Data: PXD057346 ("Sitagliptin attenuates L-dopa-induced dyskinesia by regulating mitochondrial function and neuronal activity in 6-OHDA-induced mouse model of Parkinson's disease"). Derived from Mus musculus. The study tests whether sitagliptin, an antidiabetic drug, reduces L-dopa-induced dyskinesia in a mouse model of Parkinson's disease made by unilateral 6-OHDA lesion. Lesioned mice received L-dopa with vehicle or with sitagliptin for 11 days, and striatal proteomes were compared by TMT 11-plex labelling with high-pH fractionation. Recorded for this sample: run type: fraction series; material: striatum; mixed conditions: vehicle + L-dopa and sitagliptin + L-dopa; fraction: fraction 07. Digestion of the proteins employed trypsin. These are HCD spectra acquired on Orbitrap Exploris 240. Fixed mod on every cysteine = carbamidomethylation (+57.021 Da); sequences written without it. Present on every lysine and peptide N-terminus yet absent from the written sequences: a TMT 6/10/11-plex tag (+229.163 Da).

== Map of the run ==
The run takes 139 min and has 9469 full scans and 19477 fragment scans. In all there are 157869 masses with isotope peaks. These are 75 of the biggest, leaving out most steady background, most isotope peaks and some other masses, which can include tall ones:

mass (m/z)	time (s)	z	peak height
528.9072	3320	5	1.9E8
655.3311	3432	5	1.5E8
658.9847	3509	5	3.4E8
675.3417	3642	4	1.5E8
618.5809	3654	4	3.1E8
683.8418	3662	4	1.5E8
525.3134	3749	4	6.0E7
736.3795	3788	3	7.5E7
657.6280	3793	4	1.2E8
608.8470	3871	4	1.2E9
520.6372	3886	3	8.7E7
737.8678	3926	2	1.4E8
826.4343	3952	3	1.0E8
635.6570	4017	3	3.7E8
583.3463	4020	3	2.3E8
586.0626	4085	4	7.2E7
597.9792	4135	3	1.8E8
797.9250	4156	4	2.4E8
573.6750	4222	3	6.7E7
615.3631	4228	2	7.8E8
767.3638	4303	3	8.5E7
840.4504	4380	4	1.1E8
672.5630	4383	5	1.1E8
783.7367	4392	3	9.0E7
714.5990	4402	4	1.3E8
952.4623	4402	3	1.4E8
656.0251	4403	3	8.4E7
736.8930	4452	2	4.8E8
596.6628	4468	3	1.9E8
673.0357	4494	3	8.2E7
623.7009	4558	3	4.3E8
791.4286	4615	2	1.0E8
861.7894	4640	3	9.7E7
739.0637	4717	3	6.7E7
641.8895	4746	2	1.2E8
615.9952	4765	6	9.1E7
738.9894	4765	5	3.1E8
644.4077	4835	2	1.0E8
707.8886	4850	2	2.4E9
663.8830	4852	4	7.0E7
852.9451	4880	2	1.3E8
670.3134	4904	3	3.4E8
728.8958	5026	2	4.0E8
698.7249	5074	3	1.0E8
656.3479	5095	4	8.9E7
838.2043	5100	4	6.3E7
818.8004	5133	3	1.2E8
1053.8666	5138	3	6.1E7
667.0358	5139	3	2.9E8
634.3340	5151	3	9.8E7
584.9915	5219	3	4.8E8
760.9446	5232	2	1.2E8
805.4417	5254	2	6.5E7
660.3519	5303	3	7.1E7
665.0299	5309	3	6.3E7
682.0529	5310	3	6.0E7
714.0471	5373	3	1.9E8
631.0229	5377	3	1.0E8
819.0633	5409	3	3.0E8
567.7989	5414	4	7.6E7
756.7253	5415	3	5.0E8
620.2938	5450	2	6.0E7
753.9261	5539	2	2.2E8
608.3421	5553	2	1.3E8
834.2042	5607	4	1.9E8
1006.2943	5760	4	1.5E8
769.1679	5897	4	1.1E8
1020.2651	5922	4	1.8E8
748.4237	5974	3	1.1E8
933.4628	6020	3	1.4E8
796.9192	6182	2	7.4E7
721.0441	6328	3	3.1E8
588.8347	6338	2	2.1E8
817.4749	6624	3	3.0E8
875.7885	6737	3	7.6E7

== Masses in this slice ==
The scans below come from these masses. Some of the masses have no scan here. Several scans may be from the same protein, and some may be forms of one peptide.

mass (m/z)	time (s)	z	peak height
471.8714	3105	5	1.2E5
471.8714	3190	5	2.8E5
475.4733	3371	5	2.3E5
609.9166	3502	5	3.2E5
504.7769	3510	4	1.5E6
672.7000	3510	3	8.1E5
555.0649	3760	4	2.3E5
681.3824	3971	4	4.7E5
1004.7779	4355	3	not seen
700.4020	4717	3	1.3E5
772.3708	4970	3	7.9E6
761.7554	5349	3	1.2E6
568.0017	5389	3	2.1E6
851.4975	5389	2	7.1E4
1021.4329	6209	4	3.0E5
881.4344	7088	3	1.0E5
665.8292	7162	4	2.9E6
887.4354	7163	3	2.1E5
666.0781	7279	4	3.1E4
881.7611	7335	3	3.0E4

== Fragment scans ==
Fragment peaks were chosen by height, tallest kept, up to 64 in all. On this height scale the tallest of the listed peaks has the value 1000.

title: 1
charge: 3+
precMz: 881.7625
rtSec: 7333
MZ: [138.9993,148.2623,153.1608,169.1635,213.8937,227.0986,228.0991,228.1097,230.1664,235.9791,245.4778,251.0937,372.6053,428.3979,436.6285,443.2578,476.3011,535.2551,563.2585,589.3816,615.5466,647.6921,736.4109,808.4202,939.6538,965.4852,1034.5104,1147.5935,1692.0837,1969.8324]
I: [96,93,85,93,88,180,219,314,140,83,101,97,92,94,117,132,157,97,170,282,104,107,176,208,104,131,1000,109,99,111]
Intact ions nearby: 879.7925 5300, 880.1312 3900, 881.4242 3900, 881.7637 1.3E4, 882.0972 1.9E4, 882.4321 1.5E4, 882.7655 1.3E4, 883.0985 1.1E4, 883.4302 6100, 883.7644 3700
Call: VFIM(ox)DNCEELIPEYLN(-nh3)FIR
Confidence: doubtful
Identified fragments: 230.1664 whole tag | 476.3011 b2 | 589.3816 b3 | 736.4109 b4 | 808.4202 y6 | 965.4852 b6 | 1034.5104 y8 | 1147.5935 y9

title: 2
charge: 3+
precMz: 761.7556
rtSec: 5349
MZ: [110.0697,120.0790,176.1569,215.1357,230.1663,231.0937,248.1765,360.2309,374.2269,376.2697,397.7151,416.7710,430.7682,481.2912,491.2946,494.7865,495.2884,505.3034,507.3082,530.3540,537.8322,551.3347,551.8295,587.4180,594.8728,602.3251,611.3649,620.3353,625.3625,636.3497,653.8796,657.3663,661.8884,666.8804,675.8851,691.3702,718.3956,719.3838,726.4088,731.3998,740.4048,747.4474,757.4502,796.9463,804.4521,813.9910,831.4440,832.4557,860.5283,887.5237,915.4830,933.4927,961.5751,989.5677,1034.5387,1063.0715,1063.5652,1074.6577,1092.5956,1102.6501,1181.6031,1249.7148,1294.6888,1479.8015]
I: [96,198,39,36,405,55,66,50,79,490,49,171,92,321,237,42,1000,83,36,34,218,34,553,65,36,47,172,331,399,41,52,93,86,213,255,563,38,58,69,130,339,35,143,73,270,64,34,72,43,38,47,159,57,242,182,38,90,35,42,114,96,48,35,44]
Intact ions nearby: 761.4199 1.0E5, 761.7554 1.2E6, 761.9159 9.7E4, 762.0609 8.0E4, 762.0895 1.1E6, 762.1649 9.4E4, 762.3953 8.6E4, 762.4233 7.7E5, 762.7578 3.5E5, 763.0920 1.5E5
Call: KCLELFTELAEDK
Confidence: confident
Identified fragments: 120.0790 imm(F) | 230.1663 whole tag | 231.0937 int. TE | 374.2269 b2 2+ | 376.2697 y1 | 430.7682 b3 2+ | 491.2946 y2 | 495.2884 b4 2+ | 551.8295 b5 2+ | 587.4180 b1 | 602.3251 y3-H2O | 620.3353 y3 | 625.3625 b6 2+ | 666.8804 b7-H2O 2+ | 675.8851 b7 2+ | 691.3702 y4 | 731.3998 b8-H2O 2+ | 740.4048 b8 2+ | 747.4474 b2 | 796.9463 b9 2+ | 804.4521 y5 | 860.5283 b3 | 915.4830 y6-H2O | 933.4927 y6 | 961.5751 a4 | 989.5677 b4 | 1034.5387 y7 | 1074.6577 a5 | 1102.6501 b5 | 1181.6031 y8 | 1249.7148 b6 | 1294.6888 y9 | 1479.8015 b8

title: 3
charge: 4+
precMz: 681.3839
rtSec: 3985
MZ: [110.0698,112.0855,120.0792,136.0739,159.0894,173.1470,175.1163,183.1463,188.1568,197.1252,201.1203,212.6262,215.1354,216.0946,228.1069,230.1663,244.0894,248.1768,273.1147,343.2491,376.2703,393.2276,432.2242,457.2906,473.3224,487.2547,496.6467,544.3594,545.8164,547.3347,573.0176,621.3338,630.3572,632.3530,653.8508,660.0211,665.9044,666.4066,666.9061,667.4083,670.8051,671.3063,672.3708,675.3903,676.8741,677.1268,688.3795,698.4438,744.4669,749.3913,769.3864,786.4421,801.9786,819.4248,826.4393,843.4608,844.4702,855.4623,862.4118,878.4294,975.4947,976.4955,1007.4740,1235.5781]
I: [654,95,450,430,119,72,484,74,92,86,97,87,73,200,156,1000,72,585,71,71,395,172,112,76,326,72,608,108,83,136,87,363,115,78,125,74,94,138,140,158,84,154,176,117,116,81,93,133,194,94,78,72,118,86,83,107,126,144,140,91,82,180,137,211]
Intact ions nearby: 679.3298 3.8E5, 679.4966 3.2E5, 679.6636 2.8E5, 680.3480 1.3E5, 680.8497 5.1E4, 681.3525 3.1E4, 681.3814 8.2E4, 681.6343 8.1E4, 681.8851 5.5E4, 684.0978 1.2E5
Call: YIDQEELN(deam)KTKPIWTR
Confidence: fairly confident
Not ruled out: YIDQEELNKTKPIWTR as its M+1 isotope (doubtful)
The extra dalton could be deamidation or an isotope peak.
Identified fragments (best match): 112.0855 imm(R-NH3) | 136.0739 imm(Y) | 159.0894 imm(W) | 175.1163 y1 | 230.1663 whole tag | 393.2276 b1 | 496.6467 y8 3+ | 621.3338 b3 | 672.3708 y5 | 676.8741 prec-H2O 4+ | 677.1268 prec-NH3 4+ | 744.4669 y8 2+ | 749.3913 b4 | 801.9786 y9 2+ | 878.4294 b5 | 1007.4740 b6 | 1235.5781 b8

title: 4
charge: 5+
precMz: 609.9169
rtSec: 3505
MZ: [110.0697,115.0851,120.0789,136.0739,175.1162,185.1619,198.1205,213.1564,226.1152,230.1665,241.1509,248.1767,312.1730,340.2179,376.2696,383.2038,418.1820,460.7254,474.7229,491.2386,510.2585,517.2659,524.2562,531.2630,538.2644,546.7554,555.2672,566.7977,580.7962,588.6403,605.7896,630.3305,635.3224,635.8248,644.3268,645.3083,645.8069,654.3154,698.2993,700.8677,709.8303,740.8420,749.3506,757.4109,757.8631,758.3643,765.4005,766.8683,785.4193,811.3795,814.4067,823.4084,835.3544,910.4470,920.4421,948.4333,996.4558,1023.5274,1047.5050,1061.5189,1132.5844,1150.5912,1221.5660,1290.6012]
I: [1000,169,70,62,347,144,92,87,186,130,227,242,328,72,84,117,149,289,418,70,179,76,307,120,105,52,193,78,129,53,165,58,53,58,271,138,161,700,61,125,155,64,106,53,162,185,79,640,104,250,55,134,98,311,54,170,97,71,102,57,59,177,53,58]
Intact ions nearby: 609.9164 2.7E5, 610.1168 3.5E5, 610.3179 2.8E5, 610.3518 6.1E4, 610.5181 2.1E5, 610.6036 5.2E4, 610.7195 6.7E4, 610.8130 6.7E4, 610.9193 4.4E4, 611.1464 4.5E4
Call: unknown

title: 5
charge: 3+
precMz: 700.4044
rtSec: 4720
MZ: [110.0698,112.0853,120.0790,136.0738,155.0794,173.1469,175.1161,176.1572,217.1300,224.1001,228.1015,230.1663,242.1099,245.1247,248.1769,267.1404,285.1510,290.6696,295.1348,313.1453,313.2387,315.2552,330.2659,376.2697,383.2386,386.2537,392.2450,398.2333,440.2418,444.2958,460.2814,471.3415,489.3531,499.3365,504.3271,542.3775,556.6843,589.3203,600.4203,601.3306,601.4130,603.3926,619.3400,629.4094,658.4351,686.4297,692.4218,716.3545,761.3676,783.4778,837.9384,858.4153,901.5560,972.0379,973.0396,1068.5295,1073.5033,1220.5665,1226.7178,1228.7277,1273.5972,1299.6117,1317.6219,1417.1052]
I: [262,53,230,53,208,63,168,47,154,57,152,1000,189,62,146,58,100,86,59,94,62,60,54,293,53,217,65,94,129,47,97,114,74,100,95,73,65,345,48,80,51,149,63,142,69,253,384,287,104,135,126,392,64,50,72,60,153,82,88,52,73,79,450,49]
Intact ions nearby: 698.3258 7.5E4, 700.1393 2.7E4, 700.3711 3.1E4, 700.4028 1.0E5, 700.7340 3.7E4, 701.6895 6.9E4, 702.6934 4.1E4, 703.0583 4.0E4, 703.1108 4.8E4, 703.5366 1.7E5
Call: LEEDVRNLNAIVQK
Confidence: fairly confident
Identified fragments: 112.0853 imm(R-NH3) | 230.1663 whole tag | 315.2552 a1 | 376.2697 y1 | 444.2958 a2 | 504.3271 y2 | 601.3306 b3 | 603.3926 y3 | 692.4218 y10 2+ | 716.3545 b4 | 901.5560 y6 | 1068.5295 b7-NH3

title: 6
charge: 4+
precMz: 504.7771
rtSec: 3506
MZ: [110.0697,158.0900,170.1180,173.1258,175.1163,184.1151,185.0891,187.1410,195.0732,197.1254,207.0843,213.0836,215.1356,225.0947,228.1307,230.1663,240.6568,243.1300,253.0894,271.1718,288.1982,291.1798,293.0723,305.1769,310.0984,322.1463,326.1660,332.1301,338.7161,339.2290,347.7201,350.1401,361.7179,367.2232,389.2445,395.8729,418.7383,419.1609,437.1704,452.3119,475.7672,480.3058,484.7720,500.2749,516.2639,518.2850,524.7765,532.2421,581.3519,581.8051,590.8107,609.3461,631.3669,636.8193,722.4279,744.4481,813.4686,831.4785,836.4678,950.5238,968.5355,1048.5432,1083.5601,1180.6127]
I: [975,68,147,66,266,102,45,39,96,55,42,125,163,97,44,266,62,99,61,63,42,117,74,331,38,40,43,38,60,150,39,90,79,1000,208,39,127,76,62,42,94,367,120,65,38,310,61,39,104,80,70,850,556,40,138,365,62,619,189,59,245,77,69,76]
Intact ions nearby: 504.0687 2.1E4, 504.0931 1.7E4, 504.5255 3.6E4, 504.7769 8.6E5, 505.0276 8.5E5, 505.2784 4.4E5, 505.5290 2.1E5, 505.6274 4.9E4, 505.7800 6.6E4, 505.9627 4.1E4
Call: HLEINPDHSIIETLR
Confidence: confident
Identified fragments: 110.0697 imm(H) | 158.0900 y1-NH3 | 175.1163 y1 | 184.1151 b1 2+ | 185.0891 int. PD-CO | 187.1410 int. TL-CO | 197.1254 int. TL-H2O | 207.0843 int. HS-H2O | 213.0836 int. PD | 215.1356 int. TL | 225.0947 int. HS | 228.1307 int. IN | 230.1663 whole tag | 240.6568 b2 2+ | 243.1300 int. LE | 253.0894 int. DH | 271.1718 y2-NH3 | 288.1982 y2 | 305.1769 b3 2+ | 339.2290 a1 | 350.1401 int. PDH | 361.7179 b4 2+ | 367.2232 b1 | 389.2445 y3 | 395.8729 b8 3+ | 418.7383 b5 2+ | 437.1704 int. PDHS | 452.3119 a2 | 475.7672 y8-H2O 2+ | 480.3058 b2 | 484.7720 y8 2+ | 500.2749 b11 3+ | 516.2639 b7-NH3 2+ | 518.2850 y4 | 524.7765 b7 2+ | 581.3519 a3 | 581.8051 y10-H2O 2+ | 590.8107 y10 2+ | 609.3461 b3 | 631.3669 y5 | 636.8193 b9 2+ | 722.4279 b4 | 744.4481 y6 | 813.4686 y7-H2O | 831.4785 y7 | 836.4678 b5 | 950.5238 y8-H2O | 968.5355 y8 | 1048.5432 b7 | 1083.5601 y9 | 1180.6127 y10

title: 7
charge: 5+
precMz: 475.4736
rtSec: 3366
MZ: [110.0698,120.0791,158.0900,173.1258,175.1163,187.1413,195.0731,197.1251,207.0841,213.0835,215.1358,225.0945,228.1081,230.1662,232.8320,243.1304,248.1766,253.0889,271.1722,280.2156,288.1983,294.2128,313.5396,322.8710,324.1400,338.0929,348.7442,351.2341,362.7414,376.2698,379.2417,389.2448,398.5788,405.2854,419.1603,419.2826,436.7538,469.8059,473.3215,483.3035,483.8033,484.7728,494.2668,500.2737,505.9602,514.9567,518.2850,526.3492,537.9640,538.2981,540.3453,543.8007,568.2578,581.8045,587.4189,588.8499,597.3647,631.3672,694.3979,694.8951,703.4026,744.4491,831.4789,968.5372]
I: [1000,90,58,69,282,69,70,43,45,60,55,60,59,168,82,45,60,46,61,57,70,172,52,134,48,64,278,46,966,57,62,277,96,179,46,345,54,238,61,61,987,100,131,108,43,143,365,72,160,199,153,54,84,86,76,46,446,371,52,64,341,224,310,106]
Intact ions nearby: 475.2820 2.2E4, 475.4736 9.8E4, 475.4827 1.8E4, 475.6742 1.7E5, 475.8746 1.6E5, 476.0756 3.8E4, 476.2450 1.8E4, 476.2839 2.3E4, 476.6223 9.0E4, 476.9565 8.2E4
Relative to scan 6, the neutral mass is about 357.25 Da heavier. The peaks in common include that scan's y2, y3, y4, y5, y6, y7, y8 and y8 2+. Shifted by that mass, divided by the ion's charge: that scan's b1 2+ to 362.7414 (b2 2+ here), b2 2+ to 419.2826 (b3 2+ here), b3 2+ to 483.8033 (b4 2+ here), b4 2+ to 540.3453 (b5 2+ here), b5 2+ to 597.3647 (b6 2+ here).
Call: KHLEINPDHSIIETLR
Confidence: confident
Identified fragments: 110.0698 imm(H) | 158.0900 y1-NH3 | 175.1163 y1 | 187.1413 int. TL-CO | 197.1251 int. TL-H2O | 207.0841 int. HS-H2O | 213.0835 int. PD | 215.1358 int. TL | 225.0945 int. HS | 230.1662 whole tag | 243.1304 int. LE | 253.0889 int. DH | 271.1722 y2-NH3 | 288.1983 y2 | 294.2128 b1 2+ | 322.8710 b4 3+ | 362.7414 b2 2+ | 389.2448 y3 | 398.5788 b6 3+ | 419.2826 b3 2+ | 483.8033 b4 2+ | 484.7728 y8 2+ | 500.2737 y4-H2O | 514.9567 b9 3+ | 518.2850 y4 | 540.3453 b5 2+ | 581.8045 y10-H2O 2+ | 587.4189 b1 | 588.8499 b6-NH3 2+ | 597.3647 b6 2+ | 631.3672 y5 | 694.3979 b8-H2O 2+ | 694.8951 b8-NH3 2+ | 703.4026 b8 2+ | 744.4491 y6 | 831.4789 y7 | 968.5372 y8

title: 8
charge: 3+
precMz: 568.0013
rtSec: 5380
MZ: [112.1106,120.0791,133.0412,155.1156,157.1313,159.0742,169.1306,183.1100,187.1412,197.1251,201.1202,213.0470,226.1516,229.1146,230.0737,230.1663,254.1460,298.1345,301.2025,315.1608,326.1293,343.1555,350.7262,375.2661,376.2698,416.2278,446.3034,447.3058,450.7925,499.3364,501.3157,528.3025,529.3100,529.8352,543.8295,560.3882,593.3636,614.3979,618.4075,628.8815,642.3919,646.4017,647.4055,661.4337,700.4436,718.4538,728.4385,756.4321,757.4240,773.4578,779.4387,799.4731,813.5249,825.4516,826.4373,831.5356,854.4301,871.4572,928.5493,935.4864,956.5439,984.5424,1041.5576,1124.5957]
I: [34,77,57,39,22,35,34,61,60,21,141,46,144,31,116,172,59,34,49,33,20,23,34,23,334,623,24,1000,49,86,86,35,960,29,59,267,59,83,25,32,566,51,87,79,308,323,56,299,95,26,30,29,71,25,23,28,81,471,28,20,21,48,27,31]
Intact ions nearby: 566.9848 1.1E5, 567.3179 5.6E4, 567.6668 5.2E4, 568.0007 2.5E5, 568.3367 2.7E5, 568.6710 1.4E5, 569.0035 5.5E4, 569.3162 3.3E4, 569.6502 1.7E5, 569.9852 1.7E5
Call: ADLINN(deam)LGTIAK
Confidence: fairly confident
Not ruled out: ADLIN(deam)NLGTIAK (doubtful)
The fragments leave the site open.
Identified fragments (best match): 159.0742 int. GT | 201.1202 int. DL-CO | 229.1146 int. DL | 230.0737 int. NN(deam) | 230.1663 whole tag | 301.2025 b1 | 343.1555 int. INN(deam) | 350.7262 y5-H2O 2+ | 376.2698 y1 | 416.2278 b2 | 447.3058 y2 | 501.3157 a3 | 529.3100 b3 | 560.3882 y3 | 614.3979 a4 | 642.3919 b4 | 661.4337 y4 | 700.4436 y5-H2O | 718.4538 y5 | 728.4385 a5 | 756.4321 b5 | 813.5249 y6-H2O | 831.5356 y6 | 854.4301 b6-NH3 | 871.4572 b6 | 928.5493 y7-H2O | 956.5439 a7 | 984.5424 b7 | 1041.5576 b8 | 1124.5957 b9-H2O

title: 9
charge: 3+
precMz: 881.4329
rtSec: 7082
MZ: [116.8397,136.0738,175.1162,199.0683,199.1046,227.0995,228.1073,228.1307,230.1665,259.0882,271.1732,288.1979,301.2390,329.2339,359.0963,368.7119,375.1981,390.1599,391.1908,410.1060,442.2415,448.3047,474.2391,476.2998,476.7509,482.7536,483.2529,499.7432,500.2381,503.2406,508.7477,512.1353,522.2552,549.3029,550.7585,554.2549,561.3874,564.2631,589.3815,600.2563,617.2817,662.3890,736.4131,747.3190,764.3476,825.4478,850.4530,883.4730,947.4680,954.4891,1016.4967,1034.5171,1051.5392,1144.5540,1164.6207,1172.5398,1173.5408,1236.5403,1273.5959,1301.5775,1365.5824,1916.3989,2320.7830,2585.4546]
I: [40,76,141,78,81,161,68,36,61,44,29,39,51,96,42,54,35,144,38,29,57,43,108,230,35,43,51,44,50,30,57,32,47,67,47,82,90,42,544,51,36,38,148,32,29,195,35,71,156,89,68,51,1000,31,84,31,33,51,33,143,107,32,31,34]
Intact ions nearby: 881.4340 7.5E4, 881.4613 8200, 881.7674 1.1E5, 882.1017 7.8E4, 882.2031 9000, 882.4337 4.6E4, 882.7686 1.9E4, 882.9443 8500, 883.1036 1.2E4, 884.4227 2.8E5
Call: VFIM(ox)D(-h2o)NCEELIPEYLNFIR
Confidence: fairly confident
Identified fragments: 136.0738 imm(Y) | 175.1162 y1 | 199.1046 int. PE-CO | 227.0995 int. PE | 228.1307 int. LN | 230.1665 whole tag | 259.0882 int. EE | 271.1732 y2-NH3 | 288.1979 y2 | 301.2390 a1 | 329.2339 b1 | 359.0963 int. M(ox)D(-h2o)N | 375.1981 int. LNF | 390.1599 int. PEY | 391.1908 int. YLN | 448.3047 a2 | 476.2998 b2 | 503.2406 int. IPEY | 549.3029 y4 | 561.3874 a3 | 589.3815 b3 | 617.2817 int. PEYLN | 662.3890 y5 | 736.4131 b4 | 764.3476 int. PEYLNF | 825.4478 y6 | 883.4730 b6-CH4SO | 947.4680 b6 | 954.4891 y7 | 1034.5171 y8-NH3 | 1051.5392 y8 | 1164.6207 y9 | 1172.5398 b8-CH4SO | 1173.5408 b8-CH4SO iso1 | 1236.5403 b8 | 1301.5775 b9-CH4SO | 1365.5824 b9

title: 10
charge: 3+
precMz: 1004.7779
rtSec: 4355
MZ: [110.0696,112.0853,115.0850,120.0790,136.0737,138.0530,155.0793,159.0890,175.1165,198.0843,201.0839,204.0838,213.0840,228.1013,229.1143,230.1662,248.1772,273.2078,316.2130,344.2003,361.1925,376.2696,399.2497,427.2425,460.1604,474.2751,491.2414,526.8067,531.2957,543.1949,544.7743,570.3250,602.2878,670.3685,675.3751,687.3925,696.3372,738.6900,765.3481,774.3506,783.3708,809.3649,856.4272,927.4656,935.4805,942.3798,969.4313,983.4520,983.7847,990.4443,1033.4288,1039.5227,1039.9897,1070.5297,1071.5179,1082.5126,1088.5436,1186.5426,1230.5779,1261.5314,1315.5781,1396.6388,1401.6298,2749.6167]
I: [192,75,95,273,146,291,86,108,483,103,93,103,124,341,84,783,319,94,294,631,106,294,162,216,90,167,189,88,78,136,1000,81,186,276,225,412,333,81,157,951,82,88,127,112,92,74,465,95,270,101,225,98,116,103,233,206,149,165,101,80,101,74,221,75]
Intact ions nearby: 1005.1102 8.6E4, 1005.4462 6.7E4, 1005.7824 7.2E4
Call: NM(ox)PGDSADLFGDGSAEDGSAAN(deam)GRLWR
Confidence: fairly confident
Identified fragments: 112.0853 imm(R-NH3) | 120.0790 imm(F) | 155.0793 int. PG | 159.0890 imm(W) | 175.1165 y1 | 201.0839 int. AE | 229.1143 int. DL | 230.1662 whole tag | 316.2130 a1 | 344.2003 y5 2+ | 361.1925 y2 | 427.2425 b2-CH4SO | 474.2751 y3 | 491.2414 b2 | 543.1949 int. PGDSAD | 544.7743 y10 2+ | 602.2878 y11 2+ | 670.3685 y5-NH3 | 687.3925 y5 | 696.3372 b5-CH4SO | 765.3481 y15-H2O 2+ | 774.3506 y15 2+ | 783.3708 b6-CH4SO | 856.4272 y7-NH3 | 927.4656 y8-NH3 | 969.4313 b8-CH4SO | 990.4443 y19 2+ | 1033.4288 b8 | 1070.5297 y10-H2O | 1071.5179 y10-NH3 | 1082.5126 b9-CH4SO | 1088.5436 y10 | 1186.5426 y11-NH3 | 1261.5314 y25 2+ | 1315.5781 y12-NH3 | 1401.6298 b12-CH4SO

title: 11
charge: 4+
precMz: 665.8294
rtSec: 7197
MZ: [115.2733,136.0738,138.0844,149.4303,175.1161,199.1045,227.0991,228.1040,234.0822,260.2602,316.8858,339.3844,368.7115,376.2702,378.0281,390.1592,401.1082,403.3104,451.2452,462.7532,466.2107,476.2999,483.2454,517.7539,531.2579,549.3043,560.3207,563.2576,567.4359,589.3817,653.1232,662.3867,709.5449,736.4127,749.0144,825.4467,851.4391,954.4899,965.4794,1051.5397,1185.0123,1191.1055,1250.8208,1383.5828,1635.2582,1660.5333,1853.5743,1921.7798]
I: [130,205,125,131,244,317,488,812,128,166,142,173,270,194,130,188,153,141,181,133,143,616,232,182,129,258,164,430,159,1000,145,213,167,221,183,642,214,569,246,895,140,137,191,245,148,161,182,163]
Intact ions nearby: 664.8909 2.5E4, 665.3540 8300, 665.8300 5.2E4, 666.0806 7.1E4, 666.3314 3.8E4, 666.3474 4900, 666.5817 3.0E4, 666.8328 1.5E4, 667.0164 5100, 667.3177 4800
Compared with scan 9, the neutral mass is about 18.01 Da heavier. Recurring here: scan 9's b3, b4, y1, y4, y5, y6, y7 and y8. Shifted by that mass: that scan's b6 to 965.4794, b9 to 1383.5828.
Call: VFIM(ox)DNCEELIPEYLNFIR
Confidence: confident
Identified fragments: 136.0738 imm(Y) | 175.1161 y1 | 199.1045 int. PE-CO | 227.0991 int. PE | 390.1592 int. PEY | 476.2999 b2 | 549.3043 y4 | 589.3817 b3 | 662.3867 y5 | 736.4127 b4 | 825.4467 y6 | 851.4391 b5 | 954.4899 y7 | 965.4794 b6 | 1051.5397 y8 | 1383.5828 b9

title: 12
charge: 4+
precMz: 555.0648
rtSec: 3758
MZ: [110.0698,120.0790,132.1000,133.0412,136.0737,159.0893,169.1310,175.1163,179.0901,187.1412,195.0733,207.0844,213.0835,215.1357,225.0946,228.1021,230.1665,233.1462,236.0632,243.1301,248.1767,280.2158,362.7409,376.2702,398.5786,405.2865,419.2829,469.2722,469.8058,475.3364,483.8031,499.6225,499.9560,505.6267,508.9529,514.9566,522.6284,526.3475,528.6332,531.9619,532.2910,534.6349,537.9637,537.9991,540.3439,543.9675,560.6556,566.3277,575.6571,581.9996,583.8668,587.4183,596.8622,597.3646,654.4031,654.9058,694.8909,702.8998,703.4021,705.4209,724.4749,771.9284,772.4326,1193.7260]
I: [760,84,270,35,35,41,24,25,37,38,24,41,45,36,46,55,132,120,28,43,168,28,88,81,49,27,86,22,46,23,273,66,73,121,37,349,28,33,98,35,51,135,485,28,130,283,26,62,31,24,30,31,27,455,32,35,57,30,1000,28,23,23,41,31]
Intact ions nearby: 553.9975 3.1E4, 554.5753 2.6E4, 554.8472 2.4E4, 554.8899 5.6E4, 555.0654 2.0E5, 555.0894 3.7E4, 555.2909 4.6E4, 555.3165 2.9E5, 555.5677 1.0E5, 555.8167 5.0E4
Relative to scan 7, the neutral mass is about 156.10 Da lighter. Shared peaks include scan 7's b2 2+, b3 2+, b4 2+, b5 2+, b6 2+, b6 3+, b8 2+ and b9 3+. Moved by the same mass: scan 7's y2 to 132.1000 (y1 here), y3 to 233.1462 (y2 here).
Call: KHLEINPDHSIIETL
Confidence: confident
Identified fragments: 110.0698 imm(H) | 132.1000 y1 | 207.0844 int. HS-H2O | 213.0835 int. PD | 215.1357 y2-H2O | 225.0946 int. HS | 230.1665 whole tag | 233.1462 y2 | 243.1301 int. LE | 362.7409 b2 2+ | 398.5786 b6 3+ | 419.2829 b3 2+ | 469.2722 b8 3+ | 483.8031 b4 2+ | 514.9566 b9 3+ | 540.3439 b5 2+ | 543.9675 b10 3+ | 587.4183 b1 | 597.3646 b6 2+ | 694.8909 b8-NH3 2+ | 703.4021 b8 2+ | 724.4749 b2 | 771.9284 b9 2+ | 772.4326 b9 2+ iso1 | 1193.7260 b6

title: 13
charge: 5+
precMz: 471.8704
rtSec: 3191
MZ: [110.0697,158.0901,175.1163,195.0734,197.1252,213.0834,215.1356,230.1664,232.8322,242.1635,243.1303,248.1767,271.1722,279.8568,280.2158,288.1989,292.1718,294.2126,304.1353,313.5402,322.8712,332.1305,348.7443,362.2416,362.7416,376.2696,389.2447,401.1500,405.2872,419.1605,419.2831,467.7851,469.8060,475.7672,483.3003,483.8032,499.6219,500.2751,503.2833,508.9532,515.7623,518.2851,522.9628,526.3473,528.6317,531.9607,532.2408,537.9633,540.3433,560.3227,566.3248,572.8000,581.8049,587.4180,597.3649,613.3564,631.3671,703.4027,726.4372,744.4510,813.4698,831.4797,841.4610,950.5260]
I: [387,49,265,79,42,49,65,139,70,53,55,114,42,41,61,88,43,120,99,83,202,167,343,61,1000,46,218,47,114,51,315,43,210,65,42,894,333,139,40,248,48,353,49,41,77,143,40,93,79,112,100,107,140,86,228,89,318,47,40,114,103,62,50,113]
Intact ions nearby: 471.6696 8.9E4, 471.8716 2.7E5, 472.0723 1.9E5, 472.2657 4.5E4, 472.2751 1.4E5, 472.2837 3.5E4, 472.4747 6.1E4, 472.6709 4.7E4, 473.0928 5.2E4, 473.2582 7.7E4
Call: none found

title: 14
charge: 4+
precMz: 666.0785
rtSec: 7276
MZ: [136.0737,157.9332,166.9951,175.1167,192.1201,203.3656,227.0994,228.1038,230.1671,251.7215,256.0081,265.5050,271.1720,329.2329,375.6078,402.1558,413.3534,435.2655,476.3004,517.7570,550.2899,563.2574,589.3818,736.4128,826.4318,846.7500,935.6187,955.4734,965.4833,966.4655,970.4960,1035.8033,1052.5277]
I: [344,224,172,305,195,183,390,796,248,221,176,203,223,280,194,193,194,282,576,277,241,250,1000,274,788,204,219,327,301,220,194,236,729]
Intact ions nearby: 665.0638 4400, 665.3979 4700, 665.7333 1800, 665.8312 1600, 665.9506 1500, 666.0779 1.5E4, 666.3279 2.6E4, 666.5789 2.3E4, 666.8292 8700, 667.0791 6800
Against scan 11, this peptide measures about 1.00 Da heavier. Recurring here: scan 11's b2, b3, b4, b6 and y1. Moved by the same mass: that scan's y4 to 550.2899, y6 to 826.4318, y7 to 955.4734, y8 to 1052.5277.
Call: VFIM(ox)DNCEELIPEYLN(deam)FIR
Confidence: confident
Identified fragments: 136.0737 imm(Y) | 175.1167 y1 | 227.0994 int. PE | 230.1671 whole tag | 271.1720 y2-NH3 | 329.2329 b1 | 435.2655 y3 | 476.3004 b2 | 517.7570 y8-H2O 2+ | 550.2899 y4 | 589.3818 b3 | 736.4128 b4 | 826.4318 y6 | 955.4734 y7 | 965.4833 b6 | 1052.5277 y8

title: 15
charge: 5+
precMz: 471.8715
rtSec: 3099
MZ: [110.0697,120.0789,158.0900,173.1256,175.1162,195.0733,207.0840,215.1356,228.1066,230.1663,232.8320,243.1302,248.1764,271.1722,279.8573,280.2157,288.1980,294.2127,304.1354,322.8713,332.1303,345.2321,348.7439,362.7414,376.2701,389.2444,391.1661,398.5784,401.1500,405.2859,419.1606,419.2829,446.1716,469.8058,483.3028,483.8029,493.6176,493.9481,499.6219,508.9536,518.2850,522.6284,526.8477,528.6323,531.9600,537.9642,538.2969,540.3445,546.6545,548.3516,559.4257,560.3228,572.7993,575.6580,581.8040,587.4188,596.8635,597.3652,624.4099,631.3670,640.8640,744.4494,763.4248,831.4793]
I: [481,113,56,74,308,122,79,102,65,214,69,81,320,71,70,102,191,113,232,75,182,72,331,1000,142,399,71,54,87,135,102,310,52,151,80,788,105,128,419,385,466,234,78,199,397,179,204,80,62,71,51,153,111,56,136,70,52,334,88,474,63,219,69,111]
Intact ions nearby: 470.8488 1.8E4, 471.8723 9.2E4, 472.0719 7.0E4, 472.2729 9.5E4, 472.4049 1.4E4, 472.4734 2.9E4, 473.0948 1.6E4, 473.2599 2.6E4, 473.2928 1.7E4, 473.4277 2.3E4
Against scan 7, the neutral mass is about 18.01 Da lighter. Shared peaks include scan 7's b6 3+, y1, y2, y3, y4, y5, y6 and y7. Moved by the same mass, divided by the ion's charge: that scan's b9 3+ to 508.9536.
Call: KHLEINPD(-h2o)HSIIETLR
Confidence: leaning
Not ruled out: KHLEINPDHS(-h2o)IIETLR (doubtful)
The fragments leave the site open.
Identified fragments (best match): 110.0697 imm(H) | 158.0900 y1-NH3 | 175.1162 y1 | 195.0733 int. PD(-h2o) | 215.1356 int. TL | 230.1663 whole tag | 243.1302 int. LE | 271.1722 y2-NH3 | 279.8573 b3 3+ | 288.1980 y2 | 294.2127 b1 2+ | 322.8713 b4 3+ | 332.1303 int. PD(-h2o)H | 362.7414 b2 2+ | 389.2444 y3 | 398.5784 b6 3+ | 419.1606 int. PD(-h2o)HS | 419.2829 b3 2+ | 446.1716 int. NPD(-h2o)H | 483.8029 b4 2+ | 508.9536 b9 3+ | 518.2850 y4 | 537.9642 b10 3+ | 538.2969 b10 3+ iso1 | 540.3445 b5 2+ | 559.4257 a1 | 572.7993 y10-H2O 2+ | 575.6580 b11 3+ | 581.8040 y10 2+ | 587.4188 b1 | 597.3652 b6 2+ | 631.3670 y5 | 744.4494 y6 | 831.4793 y7

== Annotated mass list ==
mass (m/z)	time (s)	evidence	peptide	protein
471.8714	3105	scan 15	KHLEINPD(-h2o)HSIIETLR (site uncertain)	Hsp90aa1
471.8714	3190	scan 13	unassigned	-
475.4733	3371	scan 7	KHLEINPDHSIIETLR	Hsp90aa1
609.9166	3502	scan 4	unassigned	-
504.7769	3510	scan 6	HLEINPDHSIIETLR	Hsp90aa1
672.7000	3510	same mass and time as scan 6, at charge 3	HLEINPDHSIIETLR	Hsp90aa1
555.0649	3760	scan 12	KHLEINPDHSIIETL	Hsp90aa1
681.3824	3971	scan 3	YIDQEELN(deam)KTKPIWTR	Hsp90aa1 (or a close relative)
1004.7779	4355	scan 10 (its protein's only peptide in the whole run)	NM(ox)PGDSADLFGDGSAEDGSAAN(deam)GRLWR	Atcay (rests on one peptide)
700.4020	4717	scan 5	LEEDVRNLNAIVQK	Coro1a
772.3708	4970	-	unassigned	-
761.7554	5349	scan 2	KCLELFTELAEDK	Hsp90aa1
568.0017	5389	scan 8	ADLINN(deam)LGTIAK (site uncertain)	Hsp90aa1 (or a close relative)
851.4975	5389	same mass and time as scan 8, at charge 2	ADLINN(deam)LGTIAK (site uncertain)	Hsp90aa1 (or a close relative)
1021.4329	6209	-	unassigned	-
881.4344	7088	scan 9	VFIM(ox)D(-h2o)NCEELIPEYLNFIR	Hsp90aa1
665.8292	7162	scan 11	VFIM(ox)DNCEELIPEYLNFIR	Hsp90aa1
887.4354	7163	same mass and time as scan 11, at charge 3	VFIM(ox)DNCEELIPEYLNFIR	Hsp90aa1
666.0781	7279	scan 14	VFIM(ox)DNCEELIPEYLN(deam)FIR	Hsp90aa1
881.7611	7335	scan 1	VFIM(ox)DNCEELIPEYLN(-nh3)FIR (only a guess)	Hsp90aa1, if the peptide is right

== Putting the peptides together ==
- Scans 2, 3, 6, 7, 8, 9, 11, 12, 14 and 15: 7 peptides of Heat shock protein HSP 90-alpha (Hsp90aa1, P07901). These scans cover residues 101-112, 285-300, 369-387, 420-432 and 633-648 of its 733 residues. 2 of the peptides could also come from a close relative. Scan 1 may belong here too.